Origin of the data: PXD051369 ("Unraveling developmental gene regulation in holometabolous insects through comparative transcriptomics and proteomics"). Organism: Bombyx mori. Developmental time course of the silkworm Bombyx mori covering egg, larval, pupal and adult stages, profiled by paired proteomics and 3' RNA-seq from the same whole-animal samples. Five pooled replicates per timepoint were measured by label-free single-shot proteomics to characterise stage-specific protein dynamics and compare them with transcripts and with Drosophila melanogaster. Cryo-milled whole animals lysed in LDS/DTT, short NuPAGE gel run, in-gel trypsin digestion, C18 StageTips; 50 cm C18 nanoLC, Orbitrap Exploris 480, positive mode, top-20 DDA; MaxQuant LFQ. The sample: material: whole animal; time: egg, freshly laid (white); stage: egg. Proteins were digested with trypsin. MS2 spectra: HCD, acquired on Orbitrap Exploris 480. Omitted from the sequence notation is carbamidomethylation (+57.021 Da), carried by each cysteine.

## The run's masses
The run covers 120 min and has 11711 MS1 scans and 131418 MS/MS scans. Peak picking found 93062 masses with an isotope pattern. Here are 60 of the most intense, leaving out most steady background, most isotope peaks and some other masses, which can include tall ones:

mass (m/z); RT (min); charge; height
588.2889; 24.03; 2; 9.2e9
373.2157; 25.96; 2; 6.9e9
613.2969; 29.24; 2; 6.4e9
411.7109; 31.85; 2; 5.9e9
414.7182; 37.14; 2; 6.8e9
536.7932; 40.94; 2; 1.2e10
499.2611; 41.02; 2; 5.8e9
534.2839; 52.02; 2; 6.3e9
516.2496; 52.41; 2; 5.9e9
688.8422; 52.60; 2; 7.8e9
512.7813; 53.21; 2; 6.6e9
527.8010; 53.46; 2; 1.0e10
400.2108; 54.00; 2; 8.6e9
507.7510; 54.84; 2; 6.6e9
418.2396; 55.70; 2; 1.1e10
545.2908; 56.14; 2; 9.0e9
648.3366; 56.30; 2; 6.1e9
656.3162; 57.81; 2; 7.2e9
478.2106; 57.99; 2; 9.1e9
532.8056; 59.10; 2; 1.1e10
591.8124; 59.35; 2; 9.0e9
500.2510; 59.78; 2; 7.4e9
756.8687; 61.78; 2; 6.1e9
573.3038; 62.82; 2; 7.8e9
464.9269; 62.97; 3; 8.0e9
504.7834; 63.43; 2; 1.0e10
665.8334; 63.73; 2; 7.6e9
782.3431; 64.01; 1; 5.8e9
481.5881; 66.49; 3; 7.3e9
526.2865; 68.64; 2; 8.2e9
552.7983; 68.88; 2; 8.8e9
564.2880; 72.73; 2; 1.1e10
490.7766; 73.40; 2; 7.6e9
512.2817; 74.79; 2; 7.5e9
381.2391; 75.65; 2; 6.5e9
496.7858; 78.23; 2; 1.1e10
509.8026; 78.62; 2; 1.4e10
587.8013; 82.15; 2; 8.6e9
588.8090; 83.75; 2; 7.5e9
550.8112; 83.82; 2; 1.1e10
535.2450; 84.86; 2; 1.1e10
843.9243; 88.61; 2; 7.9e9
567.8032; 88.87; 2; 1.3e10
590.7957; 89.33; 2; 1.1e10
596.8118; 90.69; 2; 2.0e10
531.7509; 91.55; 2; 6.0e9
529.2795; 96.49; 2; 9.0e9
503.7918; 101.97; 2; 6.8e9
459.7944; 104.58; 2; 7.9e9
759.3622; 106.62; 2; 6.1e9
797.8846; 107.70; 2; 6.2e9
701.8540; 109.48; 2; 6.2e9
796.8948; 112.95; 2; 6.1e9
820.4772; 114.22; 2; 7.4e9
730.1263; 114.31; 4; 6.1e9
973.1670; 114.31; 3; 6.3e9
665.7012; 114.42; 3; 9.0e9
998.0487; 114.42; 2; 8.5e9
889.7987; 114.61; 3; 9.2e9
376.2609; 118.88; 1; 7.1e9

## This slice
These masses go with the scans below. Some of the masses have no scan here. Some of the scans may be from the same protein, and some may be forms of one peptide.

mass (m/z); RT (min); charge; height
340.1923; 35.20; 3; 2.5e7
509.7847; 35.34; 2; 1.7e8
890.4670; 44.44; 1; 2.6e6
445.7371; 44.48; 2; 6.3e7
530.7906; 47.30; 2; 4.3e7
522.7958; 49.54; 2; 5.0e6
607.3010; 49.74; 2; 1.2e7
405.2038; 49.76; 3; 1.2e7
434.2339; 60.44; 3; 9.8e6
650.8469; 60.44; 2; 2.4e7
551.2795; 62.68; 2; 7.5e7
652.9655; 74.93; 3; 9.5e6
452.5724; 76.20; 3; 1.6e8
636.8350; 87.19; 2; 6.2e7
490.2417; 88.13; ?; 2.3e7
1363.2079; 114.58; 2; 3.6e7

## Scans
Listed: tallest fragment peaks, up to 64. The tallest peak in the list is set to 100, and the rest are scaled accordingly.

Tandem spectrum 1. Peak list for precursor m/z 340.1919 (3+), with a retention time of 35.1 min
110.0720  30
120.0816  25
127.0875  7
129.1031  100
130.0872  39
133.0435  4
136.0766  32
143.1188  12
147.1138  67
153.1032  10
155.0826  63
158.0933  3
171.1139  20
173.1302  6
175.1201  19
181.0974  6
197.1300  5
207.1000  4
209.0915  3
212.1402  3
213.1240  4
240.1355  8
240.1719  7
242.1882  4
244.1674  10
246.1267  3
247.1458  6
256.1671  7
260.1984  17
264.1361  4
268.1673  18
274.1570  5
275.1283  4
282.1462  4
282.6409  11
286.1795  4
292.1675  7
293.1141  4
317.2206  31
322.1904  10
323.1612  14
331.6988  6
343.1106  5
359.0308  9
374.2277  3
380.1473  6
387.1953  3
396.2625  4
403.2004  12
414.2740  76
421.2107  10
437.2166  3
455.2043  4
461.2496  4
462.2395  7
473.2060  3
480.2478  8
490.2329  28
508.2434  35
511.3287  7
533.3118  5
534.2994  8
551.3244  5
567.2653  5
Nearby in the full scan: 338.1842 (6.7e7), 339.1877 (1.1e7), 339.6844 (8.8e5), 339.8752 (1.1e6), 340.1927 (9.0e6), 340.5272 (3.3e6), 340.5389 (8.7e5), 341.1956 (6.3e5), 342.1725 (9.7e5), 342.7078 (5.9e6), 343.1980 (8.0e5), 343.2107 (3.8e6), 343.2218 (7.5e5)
Annotation: y1 (147.1138); y2 (260.1984); y3 (317.2206); y4 (414.2740); y5 (511.3287); y5^2 (256.1671); b2 (292.1675); b3 (421.2107); b4 (508.2434); y1-H2O (129.1031); y1-NH3 (130.0872); y2-H2O (242.1882); y4-H2O (396.2625); b2-H2O (274.1570); b3-H2O (403.2004); b4-H2O (490.2329); a4 (480.2478); int. PG-CO (127.0875); int. GI-CO (143.1188); int. PG (155.0826); int. GI (171.1139); int. SPP-H2O (264.1361); int. PGI (268.1673); int. SPP (282.1462); int. YE (293.1141); int. YES (380.1473); immonium Y (136.0766)
ID: KYESPPGIK
Probability: 0.99
Protein: a variant or close relative of Apolipophorins (A0A8R2AKU9)

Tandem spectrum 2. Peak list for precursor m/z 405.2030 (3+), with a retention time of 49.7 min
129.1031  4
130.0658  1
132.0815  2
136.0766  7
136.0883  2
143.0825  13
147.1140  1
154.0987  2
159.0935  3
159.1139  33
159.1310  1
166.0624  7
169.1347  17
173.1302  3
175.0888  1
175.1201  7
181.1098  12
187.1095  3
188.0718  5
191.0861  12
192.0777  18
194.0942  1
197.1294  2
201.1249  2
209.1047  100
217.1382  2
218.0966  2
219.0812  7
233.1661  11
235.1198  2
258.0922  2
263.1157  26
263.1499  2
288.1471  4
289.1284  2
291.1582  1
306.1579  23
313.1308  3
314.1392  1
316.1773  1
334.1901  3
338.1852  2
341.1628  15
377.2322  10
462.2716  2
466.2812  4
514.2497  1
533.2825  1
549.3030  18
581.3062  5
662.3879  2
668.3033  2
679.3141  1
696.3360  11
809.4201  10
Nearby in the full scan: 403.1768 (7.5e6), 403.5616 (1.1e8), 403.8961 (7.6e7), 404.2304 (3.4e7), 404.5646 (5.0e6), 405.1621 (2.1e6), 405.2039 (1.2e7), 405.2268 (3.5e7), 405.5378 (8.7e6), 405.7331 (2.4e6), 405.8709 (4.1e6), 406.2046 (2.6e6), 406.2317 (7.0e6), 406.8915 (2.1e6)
Annotation: y1 (175.1201); y2 (338.1852); y3 (466.2812); y4 (581.3062); y4^2 (291.1582); y5 (696.3360); y6 (809.4201); y8^2 (514.2497); b2 (187.1095); y5-NH3 (679.3141); a2 (159.1139); immonium Y (136.0766)
ID: SVSMLDDKYR
Probability: 0.98
Protein: a variant or close relative of Apolipophorins (A0A8R2AKU9)

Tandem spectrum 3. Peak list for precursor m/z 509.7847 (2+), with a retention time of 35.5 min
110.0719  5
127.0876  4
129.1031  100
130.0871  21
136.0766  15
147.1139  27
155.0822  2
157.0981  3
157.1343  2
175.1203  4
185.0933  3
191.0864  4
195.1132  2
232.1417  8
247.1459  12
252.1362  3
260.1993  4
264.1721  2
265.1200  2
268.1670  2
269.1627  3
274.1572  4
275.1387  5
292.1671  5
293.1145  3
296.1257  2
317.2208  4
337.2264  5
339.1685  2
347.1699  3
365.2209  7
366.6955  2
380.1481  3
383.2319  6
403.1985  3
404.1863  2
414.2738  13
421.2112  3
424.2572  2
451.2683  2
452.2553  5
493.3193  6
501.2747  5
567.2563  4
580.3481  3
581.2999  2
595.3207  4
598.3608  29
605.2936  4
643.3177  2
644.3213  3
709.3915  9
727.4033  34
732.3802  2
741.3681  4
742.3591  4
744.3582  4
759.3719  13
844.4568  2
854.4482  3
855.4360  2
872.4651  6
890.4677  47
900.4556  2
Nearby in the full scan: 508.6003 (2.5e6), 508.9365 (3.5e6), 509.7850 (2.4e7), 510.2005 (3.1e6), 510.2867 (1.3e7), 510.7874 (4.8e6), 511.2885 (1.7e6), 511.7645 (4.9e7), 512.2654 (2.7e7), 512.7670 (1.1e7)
The same neutral mass as scan 1, in a different charge state and at about the same time. The peaks in common include that scan's b2, b3, y1, y2, y3 and y4.
Annotation: y1 (147.1139); y2 (260.1993); y3 (317.2208); y4 (414.2738); y6 (598.3608); y7 (727.4033); y8 (890.4677); b2 (292.1671); b3 (421.2112); b5 (605.2936); b7 (759.3719); b8 (872.4651); y1-H2O (129.1031); y1-NH3 (130.0871); y6-H2O (580.3481); y7-H2O (709.3915); b2-H2O (274.1572); b2-NH3 (275.1387); b3-H2O (403.1985); b3-NH3 (404.1863); b7-H2O (741.3681); b8-H2O (854.4482); b8-NH3 (855.4360); a2 (264.1721); a8 (844.4568); p-NH3^2 (501.2747); int. PG-CO (127.0876); int. PG (155.0822); int. SP-CO (157.0981); int. SP (185.0933); int. PP (195.1132); int. PPG (252.1362); int. YE-CO (265.1200); int. PGI (268.1670); int. YE (293.1145); int. SPPG (339.1685); int. PPGI (365.2209); int. YES (380.1481); immonium Y (136.0766)
ID: KYESPPGIK
Probability: 0.99
Protein: a variant or close relative of Apolipophorins (A0A8R2AKU9)

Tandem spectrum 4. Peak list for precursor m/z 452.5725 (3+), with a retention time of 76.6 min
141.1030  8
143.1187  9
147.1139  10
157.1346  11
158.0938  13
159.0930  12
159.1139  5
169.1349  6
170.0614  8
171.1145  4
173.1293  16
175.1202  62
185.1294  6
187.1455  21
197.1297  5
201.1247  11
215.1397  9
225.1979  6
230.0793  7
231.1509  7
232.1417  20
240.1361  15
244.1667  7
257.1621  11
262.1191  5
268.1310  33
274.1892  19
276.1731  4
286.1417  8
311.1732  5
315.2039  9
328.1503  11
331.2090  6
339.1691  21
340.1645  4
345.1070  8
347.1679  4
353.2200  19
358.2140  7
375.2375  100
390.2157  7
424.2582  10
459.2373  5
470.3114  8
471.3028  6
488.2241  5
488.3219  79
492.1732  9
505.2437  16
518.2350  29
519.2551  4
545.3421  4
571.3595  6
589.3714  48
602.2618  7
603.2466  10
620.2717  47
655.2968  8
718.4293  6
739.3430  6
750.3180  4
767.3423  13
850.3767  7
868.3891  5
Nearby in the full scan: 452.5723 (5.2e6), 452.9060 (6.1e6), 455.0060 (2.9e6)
Annotation: y1 (175.1202); y2 (274.1892); y3 (375.2375); y4 (488.3219); y5 (589.3714); b2 (276.1731); b3 (390.2157); b4 (505.2437); b5 (620.2717); b6 (767.3423); b7 (868.3891); y1-NH3 (158.0938); y2-NH3 (257.1621); y3-NH3 (358.2140); y4-H2O (470.3114); y5-H2O (571.3595); y6-H2O (718.4293); b5-H2O (602.2618); b5-NH3 (603.2466); b6-NH3 (750.3180); b7-H2O (850.3767); a6 (739.3430); int. TV-CO (173.1293); int. TL-CO (187.1455); int. TL-H2O (197.1297); int. TV (201.1247); int. TL (215.1397); int. ND (230.0793); int. FN (262.1191); int. NDD (345.1070); int. FNDD (492.1732)
ID: KFNDDFTLTVR
Probability: 0.99
Protein: a variant or close relative of Apolipophorins (A0A8R2AKU9)

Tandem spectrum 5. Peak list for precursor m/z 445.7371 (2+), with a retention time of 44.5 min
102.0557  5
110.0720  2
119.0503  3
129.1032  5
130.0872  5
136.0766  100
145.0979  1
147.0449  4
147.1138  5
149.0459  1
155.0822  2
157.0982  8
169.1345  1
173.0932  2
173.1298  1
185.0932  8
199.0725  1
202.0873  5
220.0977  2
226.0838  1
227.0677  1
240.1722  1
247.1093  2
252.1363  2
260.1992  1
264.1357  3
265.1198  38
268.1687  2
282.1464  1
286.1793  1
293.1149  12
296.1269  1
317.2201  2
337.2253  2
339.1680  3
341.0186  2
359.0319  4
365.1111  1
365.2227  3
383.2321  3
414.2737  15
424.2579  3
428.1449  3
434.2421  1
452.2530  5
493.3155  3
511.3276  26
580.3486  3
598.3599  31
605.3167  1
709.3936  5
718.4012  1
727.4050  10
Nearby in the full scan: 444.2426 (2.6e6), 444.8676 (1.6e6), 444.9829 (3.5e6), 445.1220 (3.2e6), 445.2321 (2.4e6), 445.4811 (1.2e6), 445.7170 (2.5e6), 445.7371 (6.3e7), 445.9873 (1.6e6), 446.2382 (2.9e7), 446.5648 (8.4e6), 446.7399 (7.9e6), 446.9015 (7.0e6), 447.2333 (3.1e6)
Relative to scan 1, the neutral mass is about 128.09 Da lighter. Recurring here: scan 1's y1, y2, y3, y4 and y5. Shifted by that mass: that scan's b3 to 293.1149 (b2 here).
Annotation: y1 (147.1138); y2 (260.1992); y3 (317.2201); y4 (414.2737); y5 (511.3276); y6 (598.3599); y7 (727.4050); b2 (293.1149); y1-H2O (129.1032); y1-NH3 (130.0872); y6-H2O (580.3486); y7-H2O (709.3936); a2 (265.1198); int. PG (155.0822); int. SP-CO (157.0982); int. SP (185.0932); int. PPG (252.1363); int. SPP-H2O (264.1357); int. PGI (268.1687); int. SPP (282.1464); int. SPPG (339.1680); int. PPGI (365.2227); immonium E (102.0557); immonium Y (136.0766)
ID: YESPPGIK
Probability: 0.99
Protein: a variant or close relative of Apolipophorins (A0A8R2AKU9)

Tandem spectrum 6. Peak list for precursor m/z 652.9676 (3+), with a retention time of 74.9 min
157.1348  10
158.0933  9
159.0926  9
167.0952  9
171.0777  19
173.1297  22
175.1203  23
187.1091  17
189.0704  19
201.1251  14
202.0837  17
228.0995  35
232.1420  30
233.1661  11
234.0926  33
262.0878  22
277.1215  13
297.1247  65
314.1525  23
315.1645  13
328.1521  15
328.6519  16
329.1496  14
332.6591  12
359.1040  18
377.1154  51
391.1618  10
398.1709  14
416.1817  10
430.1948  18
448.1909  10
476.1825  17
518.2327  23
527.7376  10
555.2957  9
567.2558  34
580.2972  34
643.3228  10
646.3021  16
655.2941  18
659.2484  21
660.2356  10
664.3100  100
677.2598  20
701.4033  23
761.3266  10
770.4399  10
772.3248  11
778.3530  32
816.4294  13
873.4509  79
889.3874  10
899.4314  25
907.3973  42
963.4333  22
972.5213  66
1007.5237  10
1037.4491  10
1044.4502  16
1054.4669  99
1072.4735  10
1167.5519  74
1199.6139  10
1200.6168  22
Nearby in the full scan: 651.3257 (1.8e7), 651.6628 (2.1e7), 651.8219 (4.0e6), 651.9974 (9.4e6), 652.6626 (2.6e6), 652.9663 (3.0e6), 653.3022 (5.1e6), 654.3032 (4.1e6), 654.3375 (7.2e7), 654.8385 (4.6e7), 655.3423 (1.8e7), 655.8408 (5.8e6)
Annotation: y3^2 (167.0952); y4 (430.1948); y5 (567.2558); y6 (664.3100); y6^2 (332.6591); y7 (778.3530); y8 (907.3973); y9 (1054.4669); y9^2 (527.7376); y10 (1167.5519); b2 (262.0878); b3 (377.1154); b4 (476.1825); b6 (677.2598); y6-H2O (646.3021); y7-NH3 (761.3266); y8-H2O (889.3874); y9-NH3 (1037.4491); b3-H2O (359.1040); b6-H2O (659.2484); b6-NH3 (660.2356); a2 (234.0926); a4 (448.1909); int. SI-CO (173.1297); int. SI (201.1251); int. NS (202.0837); int. FE (277.1215); int. DVN (329.1496); int. FEN (391.1618); int. DVNS (416.1817)
ID: CTDVNSIIFENPHN(-nh3)GEK
Probability: 0.65
Protein: a variant or close relative of Apolipophorins (A0A8R2AKU9), if the peptide is right

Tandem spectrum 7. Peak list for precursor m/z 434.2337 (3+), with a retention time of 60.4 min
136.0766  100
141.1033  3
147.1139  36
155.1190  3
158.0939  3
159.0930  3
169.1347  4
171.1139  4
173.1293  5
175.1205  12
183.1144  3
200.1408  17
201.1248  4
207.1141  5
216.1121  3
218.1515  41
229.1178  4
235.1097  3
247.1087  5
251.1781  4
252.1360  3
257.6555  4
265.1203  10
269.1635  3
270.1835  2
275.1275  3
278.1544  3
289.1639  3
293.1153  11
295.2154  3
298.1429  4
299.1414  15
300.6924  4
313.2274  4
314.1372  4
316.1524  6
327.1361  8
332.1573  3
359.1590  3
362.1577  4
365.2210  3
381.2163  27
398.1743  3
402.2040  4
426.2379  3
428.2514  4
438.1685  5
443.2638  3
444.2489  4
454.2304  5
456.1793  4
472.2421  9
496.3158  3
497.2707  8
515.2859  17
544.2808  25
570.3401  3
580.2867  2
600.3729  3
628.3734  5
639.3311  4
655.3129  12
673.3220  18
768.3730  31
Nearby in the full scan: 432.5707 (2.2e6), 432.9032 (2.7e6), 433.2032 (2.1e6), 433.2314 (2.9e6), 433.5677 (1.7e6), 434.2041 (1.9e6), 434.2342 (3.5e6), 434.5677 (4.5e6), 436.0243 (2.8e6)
Annotation: y1 (147.1139); y2 (218.1515); y3 (381.2163); y4 (544.2808); y5 (673.3220); b2 (200.1408); b3 (313.2274); b4 (428.2514); b5 (515.2859); b6 (628.3734); y2-NH3 (201.1248); y5-H2O (655.3129); b2-NH3 (183.1144); b3-H2O (295.2154); b5-H2O (497.2707); a6 (600.3729); int. YA-CO (207.1141); int. ID (229.1178); int. YA (235.1097); int. EY-CO (265.1203); int. EY (293.1153); int. IDS-H2O (298.1429); int. YY-CO (299.1414); int. IDS (316.1524); int. YY (327.1361); int. YYA (398.1743); int. EYY-H2O (438.1685); int. KIDS (444.2489); int. EYY (456.1793); immonium Y (136.0766)
ID: AKIDSLEYYAK
Probability: 0.99
Protein: a variant or close relative of Apolipophorins (A0A8R2AKU9)

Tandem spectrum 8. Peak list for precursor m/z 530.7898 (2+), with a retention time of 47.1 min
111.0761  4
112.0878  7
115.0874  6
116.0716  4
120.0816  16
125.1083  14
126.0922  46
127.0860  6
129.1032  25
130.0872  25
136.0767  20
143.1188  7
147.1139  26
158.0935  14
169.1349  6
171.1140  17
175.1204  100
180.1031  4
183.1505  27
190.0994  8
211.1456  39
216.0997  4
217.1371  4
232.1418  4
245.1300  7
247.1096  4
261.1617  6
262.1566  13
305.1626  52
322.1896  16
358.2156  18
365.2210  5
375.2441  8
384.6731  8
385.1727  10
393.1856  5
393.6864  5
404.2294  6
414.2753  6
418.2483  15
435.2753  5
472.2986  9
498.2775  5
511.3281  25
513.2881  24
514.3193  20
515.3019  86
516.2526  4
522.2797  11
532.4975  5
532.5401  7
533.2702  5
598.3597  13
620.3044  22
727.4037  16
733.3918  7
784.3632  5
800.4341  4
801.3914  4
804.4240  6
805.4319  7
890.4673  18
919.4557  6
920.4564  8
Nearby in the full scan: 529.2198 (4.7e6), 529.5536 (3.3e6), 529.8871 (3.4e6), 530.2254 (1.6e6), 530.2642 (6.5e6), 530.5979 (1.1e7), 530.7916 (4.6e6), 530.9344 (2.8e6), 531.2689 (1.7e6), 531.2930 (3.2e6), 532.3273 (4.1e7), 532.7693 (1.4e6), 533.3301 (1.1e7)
Relative to scan 3, the neutral mass is about 42.01 Da heavier. Shared peaks include that scan's y1, y4, y6, y7 and y8. Moved by the same mass: scan 3's b7 to 801.3914.
Annotation: y1 (147.1139); y4 (414.2753); y5 (511.3281); y6 (598.3597); y7 (727.4037); y8 (890.4673); b1 (171.1140); b7 (801.3914); y1-H2O (129.1032); y1-NH3 (130.0872); b7-NH3 (784.3632); a1 (143.1188); p-NH3^2 (522.2797); int. PPGI (365.2210); immonium Y (136.0767)
ID: (ac)-KYESPPGIK
Probability: 0.70
Next best: K(ac)YESPPGIK, probability 0.20
Protein: a variant or close relative of Apolipophorins (A0A8R2AKU9)

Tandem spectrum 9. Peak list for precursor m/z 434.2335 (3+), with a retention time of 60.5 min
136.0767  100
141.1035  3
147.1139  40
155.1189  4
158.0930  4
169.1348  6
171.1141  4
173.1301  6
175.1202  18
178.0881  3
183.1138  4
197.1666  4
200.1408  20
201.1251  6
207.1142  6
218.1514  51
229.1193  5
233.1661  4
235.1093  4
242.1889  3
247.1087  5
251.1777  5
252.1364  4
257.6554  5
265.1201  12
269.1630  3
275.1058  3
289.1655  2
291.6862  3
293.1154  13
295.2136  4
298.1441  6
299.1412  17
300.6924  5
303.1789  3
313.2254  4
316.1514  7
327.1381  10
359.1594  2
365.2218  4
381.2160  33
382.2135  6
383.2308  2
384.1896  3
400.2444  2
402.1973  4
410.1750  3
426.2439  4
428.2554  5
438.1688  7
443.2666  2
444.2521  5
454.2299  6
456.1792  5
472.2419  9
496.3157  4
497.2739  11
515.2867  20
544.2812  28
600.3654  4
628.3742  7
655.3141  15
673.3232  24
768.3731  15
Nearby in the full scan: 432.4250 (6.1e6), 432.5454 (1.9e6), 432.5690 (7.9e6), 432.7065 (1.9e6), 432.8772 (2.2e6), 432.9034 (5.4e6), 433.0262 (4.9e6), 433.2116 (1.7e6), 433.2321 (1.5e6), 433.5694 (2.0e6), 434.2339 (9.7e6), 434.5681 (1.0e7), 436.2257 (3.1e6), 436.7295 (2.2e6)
Same precursor as scan 7 and at about the same time. Shared peaks include scan 7's b4, b5, b6, y1, y2, y3, y4 and y5.
Annotation: y1 (147.1139); y2 (218.1514); y3 (381.2160); y4 (544.2812); y5 (673.3232); b2 (200.1408); b3 (313.2254); b4 (428.2554); b5 (515.2867); b6 (628.3742); y2-NH3 (201.1251); y5-H2O (655.3141); b2-NH3 (183.1138); b3-H2O (295.2136); b5-H2O (497.2739); int. YA-CO (207.1142); int. ID (229.1193); int. YA (235.1093); int. KI (242.1889); int. EY-CO (265.1201); int. EY-H2O (275.1058); int. EY (293.1154); int. IDS-H2O (298.1441); int. YY-CO (299.1412); int. IDS (316.1514); int. YY (327.1381); int. EYY-H2O (438.1688); int. KIDS (444.2521); int. EYY (456.1792); immonium Y (136.0767)
ID: AKIDSLEYYAK
Probability: 0.99
Protein: a variant or close relative of Apolipophorins (A0A8R2AKU9)

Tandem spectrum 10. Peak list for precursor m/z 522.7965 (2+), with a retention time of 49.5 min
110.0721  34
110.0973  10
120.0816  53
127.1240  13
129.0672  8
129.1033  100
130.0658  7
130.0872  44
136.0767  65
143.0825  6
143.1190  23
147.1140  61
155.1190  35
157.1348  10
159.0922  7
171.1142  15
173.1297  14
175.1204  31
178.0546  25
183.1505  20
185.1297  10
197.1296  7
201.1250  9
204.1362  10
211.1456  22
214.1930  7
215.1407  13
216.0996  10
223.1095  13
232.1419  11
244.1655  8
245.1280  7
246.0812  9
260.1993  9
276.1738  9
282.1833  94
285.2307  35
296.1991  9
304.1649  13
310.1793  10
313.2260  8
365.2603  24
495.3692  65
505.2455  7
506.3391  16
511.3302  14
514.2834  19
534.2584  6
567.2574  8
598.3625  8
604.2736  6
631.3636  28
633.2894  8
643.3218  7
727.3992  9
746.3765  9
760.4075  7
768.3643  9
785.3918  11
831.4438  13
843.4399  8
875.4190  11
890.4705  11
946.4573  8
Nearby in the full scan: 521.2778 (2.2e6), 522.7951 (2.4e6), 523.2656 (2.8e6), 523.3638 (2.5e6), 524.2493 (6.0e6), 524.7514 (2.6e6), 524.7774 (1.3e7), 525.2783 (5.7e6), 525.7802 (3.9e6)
Compared with scan 3, this peptide measures about 26.02 Da heavier. Shared peaks include that scan's y1, y2, y6, y7 and y8. Moved by the same mass: scan 3's b7 to 785.3918.
Annotation: y1 (147.1140); y2 (260.1993); y5 (511.3302); y6 (598.3625); y7 (727.3992); y8 (890.4705); b1 (155.1190); b4 (534.2584); b7 (785.3918); y1-H2O (129.1033); y1-NH3 (130.0872); b7-NH3 (768.3643); a1 (127.1240); p-NH3^2 (514.2834); immonium Y (136.0767)
ID: (+26)-KYESPPGIK
Probability: 0.90
Protein: a variant or close relative of Apolipophorins (A0A8R2AKU9)

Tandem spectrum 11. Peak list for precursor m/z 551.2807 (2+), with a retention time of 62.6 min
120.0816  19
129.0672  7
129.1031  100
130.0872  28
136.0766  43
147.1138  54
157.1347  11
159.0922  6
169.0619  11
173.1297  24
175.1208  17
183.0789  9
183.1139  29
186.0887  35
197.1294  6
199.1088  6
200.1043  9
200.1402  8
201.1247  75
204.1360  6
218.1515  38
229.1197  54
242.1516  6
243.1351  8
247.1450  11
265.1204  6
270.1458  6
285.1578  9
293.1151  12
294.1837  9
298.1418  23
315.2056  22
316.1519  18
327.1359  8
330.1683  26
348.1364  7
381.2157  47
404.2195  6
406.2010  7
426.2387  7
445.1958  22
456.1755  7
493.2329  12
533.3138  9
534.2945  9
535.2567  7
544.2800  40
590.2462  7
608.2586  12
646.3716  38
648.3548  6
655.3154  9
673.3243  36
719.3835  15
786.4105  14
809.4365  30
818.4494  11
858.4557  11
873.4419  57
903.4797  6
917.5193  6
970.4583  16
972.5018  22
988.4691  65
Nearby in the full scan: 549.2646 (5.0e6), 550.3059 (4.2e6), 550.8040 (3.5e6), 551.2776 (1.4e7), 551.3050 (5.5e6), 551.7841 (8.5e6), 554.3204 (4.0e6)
Relative to scan 9, this peptide measures about 199.13 Da lighter. Recurring here: that scan's y1, y2, y3, y4 and y5. Shifted by that mass: scan 9's b4 to 229.1197 (b2 here), b5 to 316.1519 (b3 here).
Annotation: y1 (147.1138); y2 (218.1515); y3 (381.2157); y4 (544.2800); y5 (673.3243); y6 (786.4105); y7 (873.4419); y8 (988.4691); b2 (229.1197); b3 (316.1519); y1-H2O (129.1031); y1-NH3 (130.0872); y2-H2O (200.1402); y5-H2O (655.3154); y8-H2O (970.4583); b3-H2O (298.1418); a2 (201.1247); int. LE (243.1351); int. EY-CO (265.1204); int. EY (293.1151); int. YY (327.1359); int. SLE (330.1683); int. LEY (406.2010); int. DSLE (445.1958); int. SLEY (493.2329); immonium Y (136.0766)
ID: IDSLEYYAK
Probability: 0.99
Protein: a variant or close relative of Apolipophorins (A0A8R2AKU9)

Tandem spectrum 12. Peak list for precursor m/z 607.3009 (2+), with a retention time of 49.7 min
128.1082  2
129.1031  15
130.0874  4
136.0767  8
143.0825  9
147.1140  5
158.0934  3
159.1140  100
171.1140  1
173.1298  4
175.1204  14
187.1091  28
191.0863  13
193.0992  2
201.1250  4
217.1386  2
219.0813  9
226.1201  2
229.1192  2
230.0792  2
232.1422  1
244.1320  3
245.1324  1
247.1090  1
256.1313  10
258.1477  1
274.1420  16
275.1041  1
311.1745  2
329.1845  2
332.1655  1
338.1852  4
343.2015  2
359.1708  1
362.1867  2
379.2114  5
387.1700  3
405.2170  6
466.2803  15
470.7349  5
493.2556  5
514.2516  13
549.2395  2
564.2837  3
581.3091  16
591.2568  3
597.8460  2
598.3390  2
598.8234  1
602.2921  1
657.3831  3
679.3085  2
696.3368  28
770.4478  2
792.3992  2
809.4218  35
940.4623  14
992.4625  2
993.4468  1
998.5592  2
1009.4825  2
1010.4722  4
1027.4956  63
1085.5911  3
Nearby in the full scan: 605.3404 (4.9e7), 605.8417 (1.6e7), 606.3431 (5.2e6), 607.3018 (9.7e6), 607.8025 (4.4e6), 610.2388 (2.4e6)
The same neutral mass as scan 2, in a different charge state and at about the same time. The peaks in common include scan 2's b2, y1, y2, y3, y4, y5, y6 and y8^2.
Annotation: y1 (175.1204); y2 (338.1852); y3 (466.2803); y4 (581.3091); y5 (696.3368); y6 (809.4218); y6^2 (405.2170); y7 (940.4623); y7^2 (470.7349); y8 (1027.4956); y8^2 (514.2516); b2 (187.1091); b3 (274.1420); y1-NH3 (158.0934); y4-NH3 (564.2837); y5-NH3 (679.3085); y6-NH3 (792.3992); y8-H2O (1009.4825); y8-NH3 (1010.4722); b3-H2O (256.1313); b4-H2O (387.1700); a2 (159.1140); int. SM-CO (191.0863); int. LD-CO (201.1250); int. ML-CO (217.1386); int. SM (219.0813); int. LD (229.1192); int. DK (244.1320); int. ML (245.1324); int. SML (332.1655); immonium Y (136.0767)
ID: SVSMLDDKYR
Probability: 0.99
Protein: a variant or close relative of Apolipophorins (A0A8R2AKU9)

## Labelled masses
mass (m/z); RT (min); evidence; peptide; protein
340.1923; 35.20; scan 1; KYESPPGIK; a variant or close relative of Apolipophorins (A0A8R2AKU9)
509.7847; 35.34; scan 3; KYESPPGIK; a variant or close relative of Apolipophorins (A0A8R2AKU9)
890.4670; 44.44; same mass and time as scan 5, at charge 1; YESPPGIK; a variant or close relative of Apolipophorins (A0A8R2AKU9)
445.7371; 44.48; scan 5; YESPPGIK; a variant or close relative of Apolipophorins (A0A8R2AKU9)
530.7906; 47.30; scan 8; (ac)-KYESPPGIK (site uncertain); a variant or close relative of Apolipophorins (A0A8R2AKU9)
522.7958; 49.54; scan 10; (+26)-KYESPPGIK; a variant or close relative of Apolipophorins (A0A8R2AKU9)
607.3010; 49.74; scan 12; SVSMLDDKYR; a variant or close relative of Apolipophorins (A0A8R2AKU9)
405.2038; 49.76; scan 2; SVSMLDDKYR; a variant or close relative of Apolipophorins (A0A8R2AKU9)
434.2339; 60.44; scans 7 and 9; AKIDSLEYYAK; a variant or close relative of Apolipophorins (A0A8R2AKU9)
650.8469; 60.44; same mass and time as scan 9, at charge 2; AKIDSLEYYAK; a variant or close relative of Apolipophorins (A0A8R2AKU9)
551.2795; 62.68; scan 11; IDSLEYYAK; a variant or close relative of Apolipophorins (A0A8R2AKU9)
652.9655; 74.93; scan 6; CTDVNSIIFENPHN(-nh3)GEK (uncertain); a variant or close relative of Apolipophorins (A0A8R2AKU9), if the peptide is right
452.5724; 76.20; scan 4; KFNDDFTLTVR; a variant or close relative of Apolipophorins (A0A8R2AKU9)
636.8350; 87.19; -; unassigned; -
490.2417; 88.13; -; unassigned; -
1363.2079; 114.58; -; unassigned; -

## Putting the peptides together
- Scans 1, 2, 3, 4, 5, 7, 8, 9, 10, 11 and 12: 6 peptides of Apolipophorins (A0A8R2AKU9) or of its close relatives. Scan 6 may belong here too.